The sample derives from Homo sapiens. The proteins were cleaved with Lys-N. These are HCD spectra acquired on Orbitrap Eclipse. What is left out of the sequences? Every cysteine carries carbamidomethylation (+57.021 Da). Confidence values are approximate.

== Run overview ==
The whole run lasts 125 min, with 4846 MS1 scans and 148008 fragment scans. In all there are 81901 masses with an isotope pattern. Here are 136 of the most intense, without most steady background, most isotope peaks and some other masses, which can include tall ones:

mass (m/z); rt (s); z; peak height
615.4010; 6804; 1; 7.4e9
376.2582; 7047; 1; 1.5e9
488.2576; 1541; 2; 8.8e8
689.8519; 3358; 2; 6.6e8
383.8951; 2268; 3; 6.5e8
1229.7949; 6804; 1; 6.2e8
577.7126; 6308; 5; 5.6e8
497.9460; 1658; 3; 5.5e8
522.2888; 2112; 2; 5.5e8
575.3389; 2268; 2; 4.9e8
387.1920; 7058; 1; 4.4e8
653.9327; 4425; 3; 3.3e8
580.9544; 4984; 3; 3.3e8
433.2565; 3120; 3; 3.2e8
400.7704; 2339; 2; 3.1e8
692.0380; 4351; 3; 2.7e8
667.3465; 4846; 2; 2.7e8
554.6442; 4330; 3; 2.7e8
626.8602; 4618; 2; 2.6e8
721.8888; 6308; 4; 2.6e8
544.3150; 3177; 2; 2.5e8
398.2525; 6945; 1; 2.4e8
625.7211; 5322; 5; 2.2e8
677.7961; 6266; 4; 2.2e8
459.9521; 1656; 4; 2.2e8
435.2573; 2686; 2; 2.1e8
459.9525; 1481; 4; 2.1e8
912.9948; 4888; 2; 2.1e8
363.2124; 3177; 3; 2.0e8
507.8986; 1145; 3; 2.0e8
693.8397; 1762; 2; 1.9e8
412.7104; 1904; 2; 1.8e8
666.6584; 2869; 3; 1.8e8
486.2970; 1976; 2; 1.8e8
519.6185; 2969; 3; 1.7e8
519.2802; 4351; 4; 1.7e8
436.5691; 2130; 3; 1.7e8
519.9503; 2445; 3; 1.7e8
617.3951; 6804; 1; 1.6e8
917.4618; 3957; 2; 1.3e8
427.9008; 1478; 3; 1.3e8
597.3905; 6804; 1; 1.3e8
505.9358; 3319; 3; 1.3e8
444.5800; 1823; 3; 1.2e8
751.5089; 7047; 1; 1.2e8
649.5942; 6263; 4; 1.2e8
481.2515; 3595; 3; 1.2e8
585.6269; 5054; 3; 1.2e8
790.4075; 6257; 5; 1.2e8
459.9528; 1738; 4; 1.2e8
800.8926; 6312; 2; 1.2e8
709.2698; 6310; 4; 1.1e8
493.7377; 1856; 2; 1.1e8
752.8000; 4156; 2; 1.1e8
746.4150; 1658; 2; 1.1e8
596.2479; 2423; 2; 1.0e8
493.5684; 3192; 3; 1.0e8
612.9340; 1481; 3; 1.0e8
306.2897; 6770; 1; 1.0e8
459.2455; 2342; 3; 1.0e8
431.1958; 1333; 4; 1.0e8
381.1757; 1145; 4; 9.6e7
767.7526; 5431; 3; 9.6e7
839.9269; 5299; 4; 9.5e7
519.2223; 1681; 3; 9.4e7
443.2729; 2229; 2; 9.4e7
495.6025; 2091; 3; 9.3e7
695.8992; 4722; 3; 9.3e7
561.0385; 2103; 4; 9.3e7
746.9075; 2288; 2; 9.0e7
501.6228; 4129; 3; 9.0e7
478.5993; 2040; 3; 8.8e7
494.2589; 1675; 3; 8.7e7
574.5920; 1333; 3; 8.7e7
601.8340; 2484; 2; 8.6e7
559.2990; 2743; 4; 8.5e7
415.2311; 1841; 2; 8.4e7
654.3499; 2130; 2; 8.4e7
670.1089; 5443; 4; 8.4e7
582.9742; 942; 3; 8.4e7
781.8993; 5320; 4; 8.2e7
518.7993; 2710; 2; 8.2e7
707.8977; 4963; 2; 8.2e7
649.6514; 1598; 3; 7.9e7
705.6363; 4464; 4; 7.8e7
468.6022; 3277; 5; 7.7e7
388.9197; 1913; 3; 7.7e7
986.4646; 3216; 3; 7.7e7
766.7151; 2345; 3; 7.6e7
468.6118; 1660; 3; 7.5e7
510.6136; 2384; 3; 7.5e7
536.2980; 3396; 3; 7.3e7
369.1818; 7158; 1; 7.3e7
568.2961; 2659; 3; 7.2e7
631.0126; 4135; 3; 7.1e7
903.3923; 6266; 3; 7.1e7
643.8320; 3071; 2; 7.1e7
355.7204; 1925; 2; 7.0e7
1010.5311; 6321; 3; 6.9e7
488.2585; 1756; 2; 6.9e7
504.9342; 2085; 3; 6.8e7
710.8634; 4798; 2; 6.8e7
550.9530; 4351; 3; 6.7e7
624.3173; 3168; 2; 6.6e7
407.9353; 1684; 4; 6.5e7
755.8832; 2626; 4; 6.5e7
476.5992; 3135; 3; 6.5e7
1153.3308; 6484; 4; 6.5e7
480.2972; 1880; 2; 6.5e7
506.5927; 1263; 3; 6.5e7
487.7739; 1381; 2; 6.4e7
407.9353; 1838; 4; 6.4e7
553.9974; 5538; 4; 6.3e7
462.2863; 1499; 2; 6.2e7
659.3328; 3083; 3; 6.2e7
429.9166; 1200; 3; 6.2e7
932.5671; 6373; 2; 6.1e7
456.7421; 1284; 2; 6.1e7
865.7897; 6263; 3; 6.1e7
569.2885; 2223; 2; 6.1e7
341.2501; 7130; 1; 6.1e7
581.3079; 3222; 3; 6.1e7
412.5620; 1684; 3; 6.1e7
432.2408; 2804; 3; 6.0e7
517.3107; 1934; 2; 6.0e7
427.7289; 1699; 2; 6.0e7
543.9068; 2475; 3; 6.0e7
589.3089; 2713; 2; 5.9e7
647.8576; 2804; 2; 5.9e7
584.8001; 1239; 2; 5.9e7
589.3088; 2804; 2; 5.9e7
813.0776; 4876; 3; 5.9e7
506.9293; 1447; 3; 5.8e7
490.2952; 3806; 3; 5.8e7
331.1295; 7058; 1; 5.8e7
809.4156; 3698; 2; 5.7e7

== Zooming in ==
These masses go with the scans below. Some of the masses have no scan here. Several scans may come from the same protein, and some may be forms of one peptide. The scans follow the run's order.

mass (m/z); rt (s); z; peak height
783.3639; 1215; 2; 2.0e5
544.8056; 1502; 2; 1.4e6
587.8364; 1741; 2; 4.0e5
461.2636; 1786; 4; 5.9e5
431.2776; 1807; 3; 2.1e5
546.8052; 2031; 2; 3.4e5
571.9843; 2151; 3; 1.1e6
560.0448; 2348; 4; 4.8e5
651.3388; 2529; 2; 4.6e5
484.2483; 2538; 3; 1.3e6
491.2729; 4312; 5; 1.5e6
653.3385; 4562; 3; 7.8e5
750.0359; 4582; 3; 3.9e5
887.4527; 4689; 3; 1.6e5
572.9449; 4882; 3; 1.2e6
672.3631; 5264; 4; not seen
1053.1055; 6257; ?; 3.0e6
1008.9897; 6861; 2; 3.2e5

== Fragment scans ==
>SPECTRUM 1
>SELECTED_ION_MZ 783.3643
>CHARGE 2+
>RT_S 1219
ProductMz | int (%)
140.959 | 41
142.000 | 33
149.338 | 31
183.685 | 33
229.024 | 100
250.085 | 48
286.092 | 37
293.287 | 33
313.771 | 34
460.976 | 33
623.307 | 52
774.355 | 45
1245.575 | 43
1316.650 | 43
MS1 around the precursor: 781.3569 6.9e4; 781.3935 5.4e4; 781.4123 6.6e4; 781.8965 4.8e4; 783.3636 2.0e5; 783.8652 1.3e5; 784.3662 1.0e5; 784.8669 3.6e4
Assigned peaks: y2 = 250.085; b11 2+ = 623.307; parent-H2O 2+ = 774.355; b12 = 1316.650
Sequence: KELRGTESTQDACA
How sure: 60%

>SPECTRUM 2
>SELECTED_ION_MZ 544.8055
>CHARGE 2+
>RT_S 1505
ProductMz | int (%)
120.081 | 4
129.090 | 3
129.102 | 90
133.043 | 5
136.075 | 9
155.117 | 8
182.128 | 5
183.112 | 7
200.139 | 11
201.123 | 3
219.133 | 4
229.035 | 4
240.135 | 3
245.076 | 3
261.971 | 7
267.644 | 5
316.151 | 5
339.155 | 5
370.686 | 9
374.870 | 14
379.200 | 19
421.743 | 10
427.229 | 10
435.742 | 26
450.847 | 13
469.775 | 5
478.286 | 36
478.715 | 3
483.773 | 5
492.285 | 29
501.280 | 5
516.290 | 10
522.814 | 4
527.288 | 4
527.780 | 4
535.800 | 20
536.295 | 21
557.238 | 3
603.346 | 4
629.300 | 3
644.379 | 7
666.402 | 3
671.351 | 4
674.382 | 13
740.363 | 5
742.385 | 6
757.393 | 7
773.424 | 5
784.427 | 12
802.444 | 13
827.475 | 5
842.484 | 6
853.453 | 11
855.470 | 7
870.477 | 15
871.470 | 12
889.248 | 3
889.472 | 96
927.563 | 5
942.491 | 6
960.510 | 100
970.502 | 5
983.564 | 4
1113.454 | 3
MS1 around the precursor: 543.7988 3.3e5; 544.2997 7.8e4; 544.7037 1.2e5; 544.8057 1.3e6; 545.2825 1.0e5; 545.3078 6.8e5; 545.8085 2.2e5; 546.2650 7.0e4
Assigned peaks: b2-H2O = 182.128; b2-NH3 = 183.112; b2 = 200.139; y2-H2O = 201.123; y2 = 219.133; b7-NH3 2+ = 370.686; b7 2+ = 379.200; b8-NH3 2+ = 427.229; b8 2+ = 435.742; b9-NH3 2+ = 483.773; b9 2+ = 492.285; parent-H2O 2+ = 535.800; parent-NH3 2+ = 536.295; y5 = 603.346; y6 = 674.382; b7-NH3 = 740.363; b7 = 757.393; y7-H2O = 784.427; y7 = 802.444; a8 = 842.484; b8-NH3 = 853.453; b8 = 870.477; y8-H2O = 871.470; y8 = 889.472; y9-H2O = 942.491; y9 = 960.510; b9 = 983.564
Sequence: KASQARDLLS
How sure: 99%

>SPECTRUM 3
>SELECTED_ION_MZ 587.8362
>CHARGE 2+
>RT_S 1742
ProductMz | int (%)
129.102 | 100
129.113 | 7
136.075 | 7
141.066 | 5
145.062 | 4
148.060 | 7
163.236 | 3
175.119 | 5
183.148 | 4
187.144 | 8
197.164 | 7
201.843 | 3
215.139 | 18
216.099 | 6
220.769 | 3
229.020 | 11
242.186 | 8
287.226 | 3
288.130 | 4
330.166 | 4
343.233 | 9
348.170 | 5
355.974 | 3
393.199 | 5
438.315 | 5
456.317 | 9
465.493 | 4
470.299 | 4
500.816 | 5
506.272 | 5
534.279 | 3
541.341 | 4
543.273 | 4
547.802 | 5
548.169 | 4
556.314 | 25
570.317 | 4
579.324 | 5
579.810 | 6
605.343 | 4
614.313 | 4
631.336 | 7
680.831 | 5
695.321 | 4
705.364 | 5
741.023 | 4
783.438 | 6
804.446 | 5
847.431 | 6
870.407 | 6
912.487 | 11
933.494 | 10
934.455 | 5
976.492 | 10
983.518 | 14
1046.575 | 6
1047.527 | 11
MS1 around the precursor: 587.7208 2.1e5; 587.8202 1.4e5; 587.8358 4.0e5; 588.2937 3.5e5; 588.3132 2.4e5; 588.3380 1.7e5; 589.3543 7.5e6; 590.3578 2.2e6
Assigned peaks: y1 = 148.060; b2 = 242.186; a3 = 343.233; b4 = 470.299; parent-NH3 2+ = 579.324; y6 = 705.364; y7 = 804.446; y8 = 933.494; y9 = 1046.575
Sequence: KLEVKSQTLE
How sure: 90%

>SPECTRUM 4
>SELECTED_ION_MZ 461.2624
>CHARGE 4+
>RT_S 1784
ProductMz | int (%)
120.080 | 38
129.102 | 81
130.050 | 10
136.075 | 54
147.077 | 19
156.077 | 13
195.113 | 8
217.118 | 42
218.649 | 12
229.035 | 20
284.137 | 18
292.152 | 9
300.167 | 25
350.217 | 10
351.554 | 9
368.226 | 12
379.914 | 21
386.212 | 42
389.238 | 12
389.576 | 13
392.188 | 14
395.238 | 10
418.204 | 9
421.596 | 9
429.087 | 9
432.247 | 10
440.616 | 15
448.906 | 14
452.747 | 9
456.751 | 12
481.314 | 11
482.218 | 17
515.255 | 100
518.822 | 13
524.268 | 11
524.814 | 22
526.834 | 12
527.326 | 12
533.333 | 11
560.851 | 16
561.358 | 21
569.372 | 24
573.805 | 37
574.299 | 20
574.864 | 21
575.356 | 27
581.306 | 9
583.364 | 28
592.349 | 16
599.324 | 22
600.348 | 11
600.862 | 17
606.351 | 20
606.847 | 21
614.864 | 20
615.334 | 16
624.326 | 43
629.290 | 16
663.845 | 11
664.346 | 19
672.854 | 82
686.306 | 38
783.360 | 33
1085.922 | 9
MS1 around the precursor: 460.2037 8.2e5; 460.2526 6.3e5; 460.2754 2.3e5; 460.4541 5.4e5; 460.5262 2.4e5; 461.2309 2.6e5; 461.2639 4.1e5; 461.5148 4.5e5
Assigned peaks: b2 2+ = 129.102; immonium Y = 136.075; y3 = 386.212; y11 3+ = 448.906; b4-NH3 = 481.314; y4 = 515.255; y8 2+ = 524.268; b9-NH3 2+ = 524.814; b9 2+ = 533.333; y9 2+ = 573.805; b10-NH3 2+ = 606.351; b10-NH3 2+ isotope = 606.847; b10 2+ = 614.864; y10 2+ = 624.326; y11-H2O 2+ = 663.845; y11-NH3 2+ = 664.346; y11 2+ = 672.854
Sequence: KKLQPTVRNYVENRP
How sure: 99%
Likely interfering peptide: KRQADPGFFCR [z=3] - y3 = 482.218; b5 = 599.324; y4 = 629.290; y5 = 686.306; y6 = 783.360

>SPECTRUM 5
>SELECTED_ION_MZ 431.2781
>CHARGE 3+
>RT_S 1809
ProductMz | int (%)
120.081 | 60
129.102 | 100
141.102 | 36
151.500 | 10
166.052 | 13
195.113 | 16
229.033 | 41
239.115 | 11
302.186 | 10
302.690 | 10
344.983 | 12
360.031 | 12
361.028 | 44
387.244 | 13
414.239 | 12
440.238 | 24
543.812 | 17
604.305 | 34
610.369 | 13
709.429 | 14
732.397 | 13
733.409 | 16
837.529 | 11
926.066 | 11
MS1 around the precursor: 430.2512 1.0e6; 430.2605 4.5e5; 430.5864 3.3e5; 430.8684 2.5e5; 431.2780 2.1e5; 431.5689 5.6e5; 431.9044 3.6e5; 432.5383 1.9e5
Assigned peaks: y5 = 610.369; y6 = 709.429; y7 = 837.529
Sequence: KNIVKVIRPQP
How sure: 90%

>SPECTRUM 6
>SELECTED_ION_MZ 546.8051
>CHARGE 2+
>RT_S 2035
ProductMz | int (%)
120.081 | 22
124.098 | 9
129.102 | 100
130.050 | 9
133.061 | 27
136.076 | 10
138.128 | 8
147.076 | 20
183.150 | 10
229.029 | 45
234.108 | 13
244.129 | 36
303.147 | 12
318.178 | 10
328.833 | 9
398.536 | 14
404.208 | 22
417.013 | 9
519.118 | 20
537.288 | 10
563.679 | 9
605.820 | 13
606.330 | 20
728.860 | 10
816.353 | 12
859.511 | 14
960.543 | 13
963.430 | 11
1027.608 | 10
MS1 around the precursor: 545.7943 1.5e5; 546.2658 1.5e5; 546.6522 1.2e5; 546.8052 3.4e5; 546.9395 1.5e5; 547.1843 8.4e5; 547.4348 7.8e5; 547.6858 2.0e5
Assigned peaks: immonium F = 120.081; y1 = 133.061; y2 = 234.108; b8 = 859.511; b9 = 960.543
Sequence: KGVKFIDATN
How sure: 60%

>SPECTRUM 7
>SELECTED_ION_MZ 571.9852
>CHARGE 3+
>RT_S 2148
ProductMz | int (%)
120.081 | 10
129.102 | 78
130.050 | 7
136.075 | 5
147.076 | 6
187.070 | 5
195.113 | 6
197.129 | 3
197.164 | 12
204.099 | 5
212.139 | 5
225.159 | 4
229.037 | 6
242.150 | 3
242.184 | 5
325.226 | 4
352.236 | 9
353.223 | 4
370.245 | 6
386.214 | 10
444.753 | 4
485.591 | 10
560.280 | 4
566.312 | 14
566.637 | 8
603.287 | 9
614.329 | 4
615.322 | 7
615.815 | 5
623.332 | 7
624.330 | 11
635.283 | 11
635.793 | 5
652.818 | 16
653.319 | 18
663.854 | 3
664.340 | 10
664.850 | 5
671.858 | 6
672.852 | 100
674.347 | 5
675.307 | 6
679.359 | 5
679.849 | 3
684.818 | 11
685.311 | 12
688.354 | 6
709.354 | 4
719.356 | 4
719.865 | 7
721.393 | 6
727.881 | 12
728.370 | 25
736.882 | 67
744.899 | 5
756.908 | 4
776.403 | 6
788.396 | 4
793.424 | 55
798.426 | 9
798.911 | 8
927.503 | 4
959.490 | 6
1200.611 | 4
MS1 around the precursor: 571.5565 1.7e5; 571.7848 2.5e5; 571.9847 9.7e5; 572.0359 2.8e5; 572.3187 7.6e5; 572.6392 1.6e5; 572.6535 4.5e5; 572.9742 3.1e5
Relative to scan 4, this peptide measures about 128.09 Da lighter. Shared peaks include that scan's y3, y10 2+ and y11 2+.
Assigned peaks: immonium Y = 136.075; b2-NH3 = 225.159; internal LQ = 242.150; b2 = 242.184; b3-H2O = 352.236; b3-NH3 = 353.223; b3 = 370.245; y3 = 386.214; parent-NH3 3+ = 566.312; y5 = 614.329; y10-H2O 2+ = 615.322; y10-NH3 2+ = 615.815; y10 2+ = 624.330; y11-H2O 2+ = 663.854; y11-NH3 2+ = 664.340; y11 2+ = 672.852; y12-H2O 2+ = 727.881; y12-NH3 2+ = 728.370; y12 2+ = 736.882; y13 2+ = 793.424
Sequence: KLQPTVRNYVENRP
How sure: 90%

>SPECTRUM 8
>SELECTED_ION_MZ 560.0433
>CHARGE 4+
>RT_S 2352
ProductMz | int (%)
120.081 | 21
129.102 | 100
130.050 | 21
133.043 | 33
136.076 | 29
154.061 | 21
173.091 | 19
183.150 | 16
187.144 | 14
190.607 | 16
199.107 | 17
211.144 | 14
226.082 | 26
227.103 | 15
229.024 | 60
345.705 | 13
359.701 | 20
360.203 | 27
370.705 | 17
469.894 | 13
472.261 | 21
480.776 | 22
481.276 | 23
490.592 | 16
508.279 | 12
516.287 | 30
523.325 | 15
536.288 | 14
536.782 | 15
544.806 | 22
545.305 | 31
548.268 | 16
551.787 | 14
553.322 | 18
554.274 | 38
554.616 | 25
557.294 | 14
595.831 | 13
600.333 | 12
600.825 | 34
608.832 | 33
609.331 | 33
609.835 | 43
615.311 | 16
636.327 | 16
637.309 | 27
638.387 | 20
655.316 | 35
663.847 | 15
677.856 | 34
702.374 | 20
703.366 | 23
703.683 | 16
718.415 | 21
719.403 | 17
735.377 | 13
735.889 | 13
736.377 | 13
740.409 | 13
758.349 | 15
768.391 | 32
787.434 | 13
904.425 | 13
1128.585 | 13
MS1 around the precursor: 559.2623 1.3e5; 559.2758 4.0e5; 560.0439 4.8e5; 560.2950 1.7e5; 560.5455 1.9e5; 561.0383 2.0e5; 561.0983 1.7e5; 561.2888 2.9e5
Assigned peaks: immonium F = 120.081; b4 2+ = 190.607; y2-H2O = 211.144; y13 3+ = 490.592; y5-H2O = 523.325; b6 = 554.274; b7-H2O = 637.309; y6 = 638.387; b7 = 655.316; y12-H2O 2+ = 677.856; y20 3+ = 703.683; y13 2+ = 735.377; a8 = 740.409; b8 = 768.391
Sequence: KGGHSSTLPESFENKPSKPIP
How sure: 90%

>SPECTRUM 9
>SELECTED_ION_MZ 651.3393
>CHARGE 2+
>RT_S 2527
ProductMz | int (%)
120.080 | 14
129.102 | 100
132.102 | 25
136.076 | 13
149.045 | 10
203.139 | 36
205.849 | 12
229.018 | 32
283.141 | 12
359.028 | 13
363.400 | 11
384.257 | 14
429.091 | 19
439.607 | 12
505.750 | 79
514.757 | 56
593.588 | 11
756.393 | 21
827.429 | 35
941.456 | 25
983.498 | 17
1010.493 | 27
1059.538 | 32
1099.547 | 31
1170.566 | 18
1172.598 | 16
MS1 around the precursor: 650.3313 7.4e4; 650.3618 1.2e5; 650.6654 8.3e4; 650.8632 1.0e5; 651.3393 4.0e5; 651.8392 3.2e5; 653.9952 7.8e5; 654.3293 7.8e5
Assigned peaks: y1 = 132.102; y2 = 203.139; b4 = 384.257; b10-H2O 2+ = 505.750; b10 2+ = 514.757; b7 = 756.393; b8 = 827.429; b9 = 941.456; b10-H2O = 1010.493; b11 = 1099.547; b12 = 1170.566
Sequence: KGVVDEQANSAAL
How sure: 99%

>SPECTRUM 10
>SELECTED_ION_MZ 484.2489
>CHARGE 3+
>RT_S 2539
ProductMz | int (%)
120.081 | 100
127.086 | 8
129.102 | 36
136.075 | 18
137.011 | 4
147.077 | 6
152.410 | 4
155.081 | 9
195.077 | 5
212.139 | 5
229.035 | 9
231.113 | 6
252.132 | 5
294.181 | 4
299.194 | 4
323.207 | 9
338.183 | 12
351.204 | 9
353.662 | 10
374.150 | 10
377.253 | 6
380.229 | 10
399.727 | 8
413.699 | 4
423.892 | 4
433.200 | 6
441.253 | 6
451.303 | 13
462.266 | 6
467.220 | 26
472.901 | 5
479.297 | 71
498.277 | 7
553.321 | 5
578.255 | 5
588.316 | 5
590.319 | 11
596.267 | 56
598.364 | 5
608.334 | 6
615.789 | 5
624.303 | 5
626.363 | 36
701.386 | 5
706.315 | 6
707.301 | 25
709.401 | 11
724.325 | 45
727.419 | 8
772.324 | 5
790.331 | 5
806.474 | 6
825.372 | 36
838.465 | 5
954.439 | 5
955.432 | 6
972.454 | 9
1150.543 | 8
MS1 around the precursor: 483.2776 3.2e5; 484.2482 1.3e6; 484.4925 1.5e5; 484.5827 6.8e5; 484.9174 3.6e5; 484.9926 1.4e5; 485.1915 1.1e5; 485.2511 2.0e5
Assigned peaks: immonium F = 120.081; internal GP-CO = 127.086; immonium Y = 136.075; internal GP = 155.081; internal GPP = 252.132; internal PPV = 294.181; y2 = 338.183; internal GPPV = 351.204; y5-H2O 2+ = 353.662; b4 = 380.229; a5 = 451.303; b5-NH3 = 462.266; y3 = 467.220; b5 = 479.297; y4-H2O = 578.255; y4 = 596.267; y10-H2O 2+ = 624.303; b6 = 626.363; y5-H2O = 706.315; y5-NH3 = 707.301; b7-H2O = 709.401; y5 = 724.325; b7 = 727.419; y6 = 825.372; y7-H2O = 954.439; y7 = 972.454; y9-H2O = 1150.543
Sequence: KGPPVFTQEERY
How sure: 99%

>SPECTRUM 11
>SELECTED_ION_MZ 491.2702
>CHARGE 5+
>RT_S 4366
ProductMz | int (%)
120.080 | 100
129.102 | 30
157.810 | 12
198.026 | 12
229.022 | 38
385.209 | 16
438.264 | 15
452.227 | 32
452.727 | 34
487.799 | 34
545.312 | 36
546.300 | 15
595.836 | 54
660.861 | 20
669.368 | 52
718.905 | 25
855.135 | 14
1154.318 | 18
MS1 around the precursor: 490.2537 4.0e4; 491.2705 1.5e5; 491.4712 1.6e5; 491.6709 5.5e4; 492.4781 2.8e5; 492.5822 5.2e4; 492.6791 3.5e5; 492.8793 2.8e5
Assigned peaks: immonium F = 120.080; y7 2+ = 438.264; b8 2+ = 452.227; b8 2+ isotope = 452.727; y8 2+ = 487.799; y9 2+ = 545.312; y10 2+ = 595.836; y11-NH3 2+ = 660.861; y11 2+ = 669.368; y12 2+ = 718.905
Sequence: KGTHFNFAIVFTDVKRPGYRV
How sure: 90%

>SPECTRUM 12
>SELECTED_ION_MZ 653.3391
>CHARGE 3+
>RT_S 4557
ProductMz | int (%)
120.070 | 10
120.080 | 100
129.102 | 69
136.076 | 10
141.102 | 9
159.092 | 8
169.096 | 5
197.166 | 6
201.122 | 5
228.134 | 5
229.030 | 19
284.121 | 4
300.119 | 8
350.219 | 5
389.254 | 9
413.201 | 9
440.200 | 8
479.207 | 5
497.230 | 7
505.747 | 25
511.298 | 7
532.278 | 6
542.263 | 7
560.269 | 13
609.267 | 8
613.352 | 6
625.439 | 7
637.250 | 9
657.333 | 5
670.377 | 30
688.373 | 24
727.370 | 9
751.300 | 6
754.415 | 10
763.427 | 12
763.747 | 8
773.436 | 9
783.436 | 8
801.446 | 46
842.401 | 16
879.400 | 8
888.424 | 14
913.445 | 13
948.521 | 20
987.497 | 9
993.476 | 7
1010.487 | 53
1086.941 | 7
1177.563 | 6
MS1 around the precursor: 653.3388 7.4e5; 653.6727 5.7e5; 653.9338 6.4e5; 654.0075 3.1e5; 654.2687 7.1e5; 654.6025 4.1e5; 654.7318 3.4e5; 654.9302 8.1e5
Assigned peaks: immonium F = 120.080; internal PA-CO = 141.102; internal PA = 169.096; internal SL = 201.122; internal PAD = 284.121; internal PDS = 300.119; b3 = 389.254; internal PDSL = 413.201; y9-NH3 2+ = 497.230; y9 2+ = 505.747; y4 = 511.298; internal PDSLF = 560.269; b6 = 688.373; y6 = 727.370; b7-H2O = 783.436; b7 = 801.446; y7 = 842.401; y8 = 913.445; b8 = 948.521; y9-NH3 = 993.476; y9 = 1010.487
Sequence: KLFPDSLFPADSEHNKL
How sure: 99%

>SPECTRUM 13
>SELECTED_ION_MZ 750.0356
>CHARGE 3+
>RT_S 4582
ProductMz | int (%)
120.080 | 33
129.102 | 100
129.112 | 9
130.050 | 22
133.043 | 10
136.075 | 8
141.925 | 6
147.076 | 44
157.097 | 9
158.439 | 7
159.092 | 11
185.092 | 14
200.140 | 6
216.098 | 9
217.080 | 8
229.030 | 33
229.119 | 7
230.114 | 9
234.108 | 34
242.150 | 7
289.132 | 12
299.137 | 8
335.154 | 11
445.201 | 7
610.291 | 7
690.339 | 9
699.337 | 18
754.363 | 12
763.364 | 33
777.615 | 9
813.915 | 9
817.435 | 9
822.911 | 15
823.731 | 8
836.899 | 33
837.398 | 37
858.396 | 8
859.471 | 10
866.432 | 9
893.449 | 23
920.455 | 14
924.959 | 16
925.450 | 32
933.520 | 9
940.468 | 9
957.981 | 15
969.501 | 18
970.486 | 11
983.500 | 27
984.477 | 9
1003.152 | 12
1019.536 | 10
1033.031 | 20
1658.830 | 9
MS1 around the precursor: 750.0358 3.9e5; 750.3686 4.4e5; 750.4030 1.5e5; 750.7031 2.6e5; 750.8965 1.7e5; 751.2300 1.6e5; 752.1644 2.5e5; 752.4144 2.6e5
Assigned peaks: immonium F = 120.080; internal GV-CO = 129.102; immonium R = 129.112; y1-NH3 = 130.050; immonium C(cam) = 133.043; y1 = 147.076; internal GV = 157.097; immonium W = 159.092; y2-H2O = 216.098; y2-NH3 = 217.080; internal QT = 230.114; y2 = 234.108; internal LQ = 242.150; b2 = 289.132; y3 = 335.154; y4-H2O = 445.201; b13-H2O 2+ = 690.339; b13 2+ = 699.337; b14-H2O 2+ = 754.363; b14 2+ = 763.364; b15 2+ = 836.899; b15 2+ isotope = 837.398; y15-NH3 2+ = 866.432; b16 2+ = 893.449; y8-H2O = 920.455
Sequence: KCPGGRNPWTGVSQFLQTSQ
How sure: 90%

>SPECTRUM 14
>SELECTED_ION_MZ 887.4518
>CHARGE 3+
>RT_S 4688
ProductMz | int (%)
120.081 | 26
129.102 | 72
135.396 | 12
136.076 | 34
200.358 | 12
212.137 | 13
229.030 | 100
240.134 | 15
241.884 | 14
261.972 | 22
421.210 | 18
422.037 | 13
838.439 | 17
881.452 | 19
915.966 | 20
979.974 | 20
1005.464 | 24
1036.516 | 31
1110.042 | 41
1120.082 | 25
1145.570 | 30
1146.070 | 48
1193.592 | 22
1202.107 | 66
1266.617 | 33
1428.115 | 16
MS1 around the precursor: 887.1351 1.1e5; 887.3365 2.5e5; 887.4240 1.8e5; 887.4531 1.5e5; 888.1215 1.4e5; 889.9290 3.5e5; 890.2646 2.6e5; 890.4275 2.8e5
Assigned peaks: immonium F = 120.081; b2-H2O = 240.134; parent-H2O 3+ = 881.452; y18 2+ = 979.974; y9 = 1005.464; y19 2+ = 1036.516; y20 2+ = 1110.042; y21 2+ = 1145.570; y21 2+ isotope = 1146.070; y22-NH3 2+ = 1193.592; y22 2+ = 1202.107; y23 2+ = 1266.617
Sequence: KELAFLEAARQQAAQPLGERDGDF
How sure: 90%

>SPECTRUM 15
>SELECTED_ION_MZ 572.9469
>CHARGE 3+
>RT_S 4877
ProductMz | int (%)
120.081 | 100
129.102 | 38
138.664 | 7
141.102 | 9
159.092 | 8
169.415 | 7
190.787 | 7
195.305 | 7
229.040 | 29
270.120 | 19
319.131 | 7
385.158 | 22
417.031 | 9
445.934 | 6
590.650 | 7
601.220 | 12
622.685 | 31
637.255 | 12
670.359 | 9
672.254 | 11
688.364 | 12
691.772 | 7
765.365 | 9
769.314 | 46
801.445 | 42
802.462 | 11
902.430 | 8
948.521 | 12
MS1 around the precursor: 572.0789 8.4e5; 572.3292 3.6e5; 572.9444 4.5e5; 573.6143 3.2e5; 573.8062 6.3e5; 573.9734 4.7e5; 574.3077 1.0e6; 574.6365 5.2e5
Against scan 12, this peptide measures about 241.18 Da lighter. The peaks in common include that scan's b6, b7 and b8. Moved by the same mass, divided by the ion's charge: scan 12's y4 to 270.120 (y2 here), y7 to 601.220 (y5 here), y8 to 672.254 (y6 here), y9 to 769.314 (y7 here), y9 2+ to 385.158 (y7 2+ here).
Assigned peaks: immonium F = 120.081; y2 = 270.120; y7 2+ = 385.158; y5 = 601.220; internal PADSEH = 637.255; b6-H2O = 670.359; y6 = 672.254; b6 = 688.364; y7 = 769.314; b7 = 801.445; b8 = 948.521
Sequence: KLFPDSLFPADSEHN
How sure: 90%

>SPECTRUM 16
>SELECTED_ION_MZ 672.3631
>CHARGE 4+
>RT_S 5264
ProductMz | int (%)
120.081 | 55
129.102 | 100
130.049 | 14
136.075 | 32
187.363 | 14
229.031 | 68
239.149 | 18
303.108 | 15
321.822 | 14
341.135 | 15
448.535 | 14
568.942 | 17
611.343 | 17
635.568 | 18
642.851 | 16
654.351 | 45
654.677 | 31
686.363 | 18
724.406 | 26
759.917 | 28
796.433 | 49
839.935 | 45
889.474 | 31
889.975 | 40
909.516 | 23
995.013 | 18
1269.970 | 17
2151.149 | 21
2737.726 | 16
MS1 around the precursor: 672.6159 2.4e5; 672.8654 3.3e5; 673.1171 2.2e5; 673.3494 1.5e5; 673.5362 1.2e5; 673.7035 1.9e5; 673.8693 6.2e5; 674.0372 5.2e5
Assigned peaks: y1-H2O = 129.102; immonium Y = 136.075; b7 = 611.343; y13 2+ = 724.406; y14 2+ = 759.917; b9 = 796.433; y15 2+ = 839.935; y16 2+ = 889.474; y16 2+ isotope = 889.975; b10 = 909.516
Sequence: KPIGSGAQGIVCAAYDAVLDRNVAIK
How sure: 60%

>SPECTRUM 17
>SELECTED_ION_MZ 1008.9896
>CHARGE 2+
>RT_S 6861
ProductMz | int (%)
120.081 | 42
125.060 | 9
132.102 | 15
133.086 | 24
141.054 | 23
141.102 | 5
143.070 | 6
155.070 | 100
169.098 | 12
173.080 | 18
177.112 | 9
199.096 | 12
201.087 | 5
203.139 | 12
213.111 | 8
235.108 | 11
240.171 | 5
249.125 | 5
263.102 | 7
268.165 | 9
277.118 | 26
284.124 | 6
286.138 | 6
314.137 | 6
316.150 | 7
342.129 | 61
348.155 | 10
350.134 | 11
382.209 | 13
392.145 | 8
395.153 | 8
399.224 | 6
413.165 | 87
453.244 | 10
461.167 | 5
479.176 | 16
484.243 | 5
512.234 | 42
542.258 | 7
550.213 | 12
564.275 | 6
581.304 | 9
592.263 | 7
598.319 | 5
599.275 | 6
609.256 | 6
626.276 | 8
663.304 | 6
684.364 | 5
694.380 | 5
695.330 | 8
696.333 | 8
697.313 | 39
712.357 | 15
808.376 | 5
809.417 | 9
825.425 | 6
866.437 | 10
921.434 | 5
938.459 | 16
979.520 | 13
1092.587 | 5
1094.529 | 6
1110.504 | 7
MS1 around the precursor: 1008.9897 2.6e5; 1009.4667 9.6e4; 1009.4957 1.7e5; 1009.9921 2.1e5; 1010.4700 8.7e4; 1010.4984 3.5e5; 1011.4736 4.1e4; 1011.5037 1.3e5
Assigned peaks: immonium F = 120.081; y1 = 132.102; y2 = 203.139; internal PAV = 268.165; internal DPA = 284.124; internal LDG = 286.138; a3 = 314.137; internal ISD = 316.150; b3 = 342.129; internal FEA = 348.155; internal SDF = 350.134; internal PAVN = 382.209; internal DFE = 392.145; b4-H2O = 395.153; internal LDGI = 399.224; b4 = 413.165; internal PAVNA = 453.244; internal SDFE = 479.176; b5 = 512.234; internal PAVNAQ = 581.304; b6-NH3 = 609.256; b6 = 626.276; y6-H2O = 663.304; b7 = 697.313; b9-NH3 = 921.434; b9 = 938.459; b11 = 1110.504
Sequence: (+42.01)-SDPAVNAQLDGIISDFEAL
How sure: 99%

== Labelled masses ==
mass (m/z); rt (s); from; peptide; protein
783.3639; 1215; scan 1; KELRGTESTQDACA (uncertain); ANKS1B, if the peptide is right
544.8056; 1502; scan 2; KASQARDLLS; MAPK10 (or a close relative)
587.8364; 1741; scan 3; KLEVKSQTLE; PPP1R21
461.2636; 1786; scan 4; KKLQPTVRNYVENRP; MAPK10 (or a close relative)
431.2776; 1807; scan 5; KNIVKVIRPQP; ANKS1B
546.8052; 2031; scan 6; KGVKFIDATN (uncertain); ANKS1B, if the peptide is right
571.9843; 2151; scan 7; KLQPTVRNYVENRP; MAPK10 (or a close relative)
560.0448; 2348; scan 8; KGGHSSTLPESFENKPSKPIP; ANKS1B
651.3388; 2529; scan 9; KGVVDEQANSAAL; PPP1R21
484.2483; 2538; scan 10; KGPPVFTQEERY; PCYT2
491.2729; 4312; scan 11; KGTHFNFAIVFTDVKRPGYRV; SAP18
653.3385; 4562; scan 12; KLFPDSLFPADSEHNKL; MAPK10
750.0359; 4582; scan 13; KCPGGRNPWTGVSQFLQTSQ; PCYT2
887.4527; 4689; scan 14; KELAFLEAARQQAAQPLGERDGDF; PCYT2
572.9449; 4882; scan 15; KLFPDSLFPADSEHN; MAPK10
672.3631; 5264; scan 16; KPIGSGAQGIVCAAYDAVLDRNVAIK (uncertain); MAPK10, if the peptide is right
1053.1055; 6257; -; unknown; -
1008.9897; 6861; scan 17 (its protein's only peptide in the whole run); (+42.01)-SDPAVNAQLDGIISDFEAL; SEPTIN9 (rests on one peptide)

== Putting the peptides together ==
- Scans 2, 4, 7, 12 and 15: 5 peptides of Mitogen-activated protein kinase 10 (MAPK10, P53779). These scans cover residues 288-302 and 311-337 of its 464 residues. 3 of the peptides could also come from a close relative. Scan 16 may belong here too.
- Scans 3 and 9: 2 peptides of Protein phosphatase 1 regulatory subunit 21 (PPP1R21, Q6ZMI0). These scans cover residues 29-41 and 178-187 of its 780 residues.
- Scans 5 and 8: 2 peptides of Ankyrin repeat and sterile alpha motif domain-containing protein 1B (ANKS1B, Q7Z6G8). These scans cover residues 516-526 and 1194-1214 of its 1248 residues. Scans 1 and 6 may belong here too.
- Scans 10, 13 and 14: 3 peptides of Ethanolamine-phosphate cytidylyltransferase (PCYT2, Q99447). These scans cover residues 66-77, 179-198 and 366-389 of its 389 residues.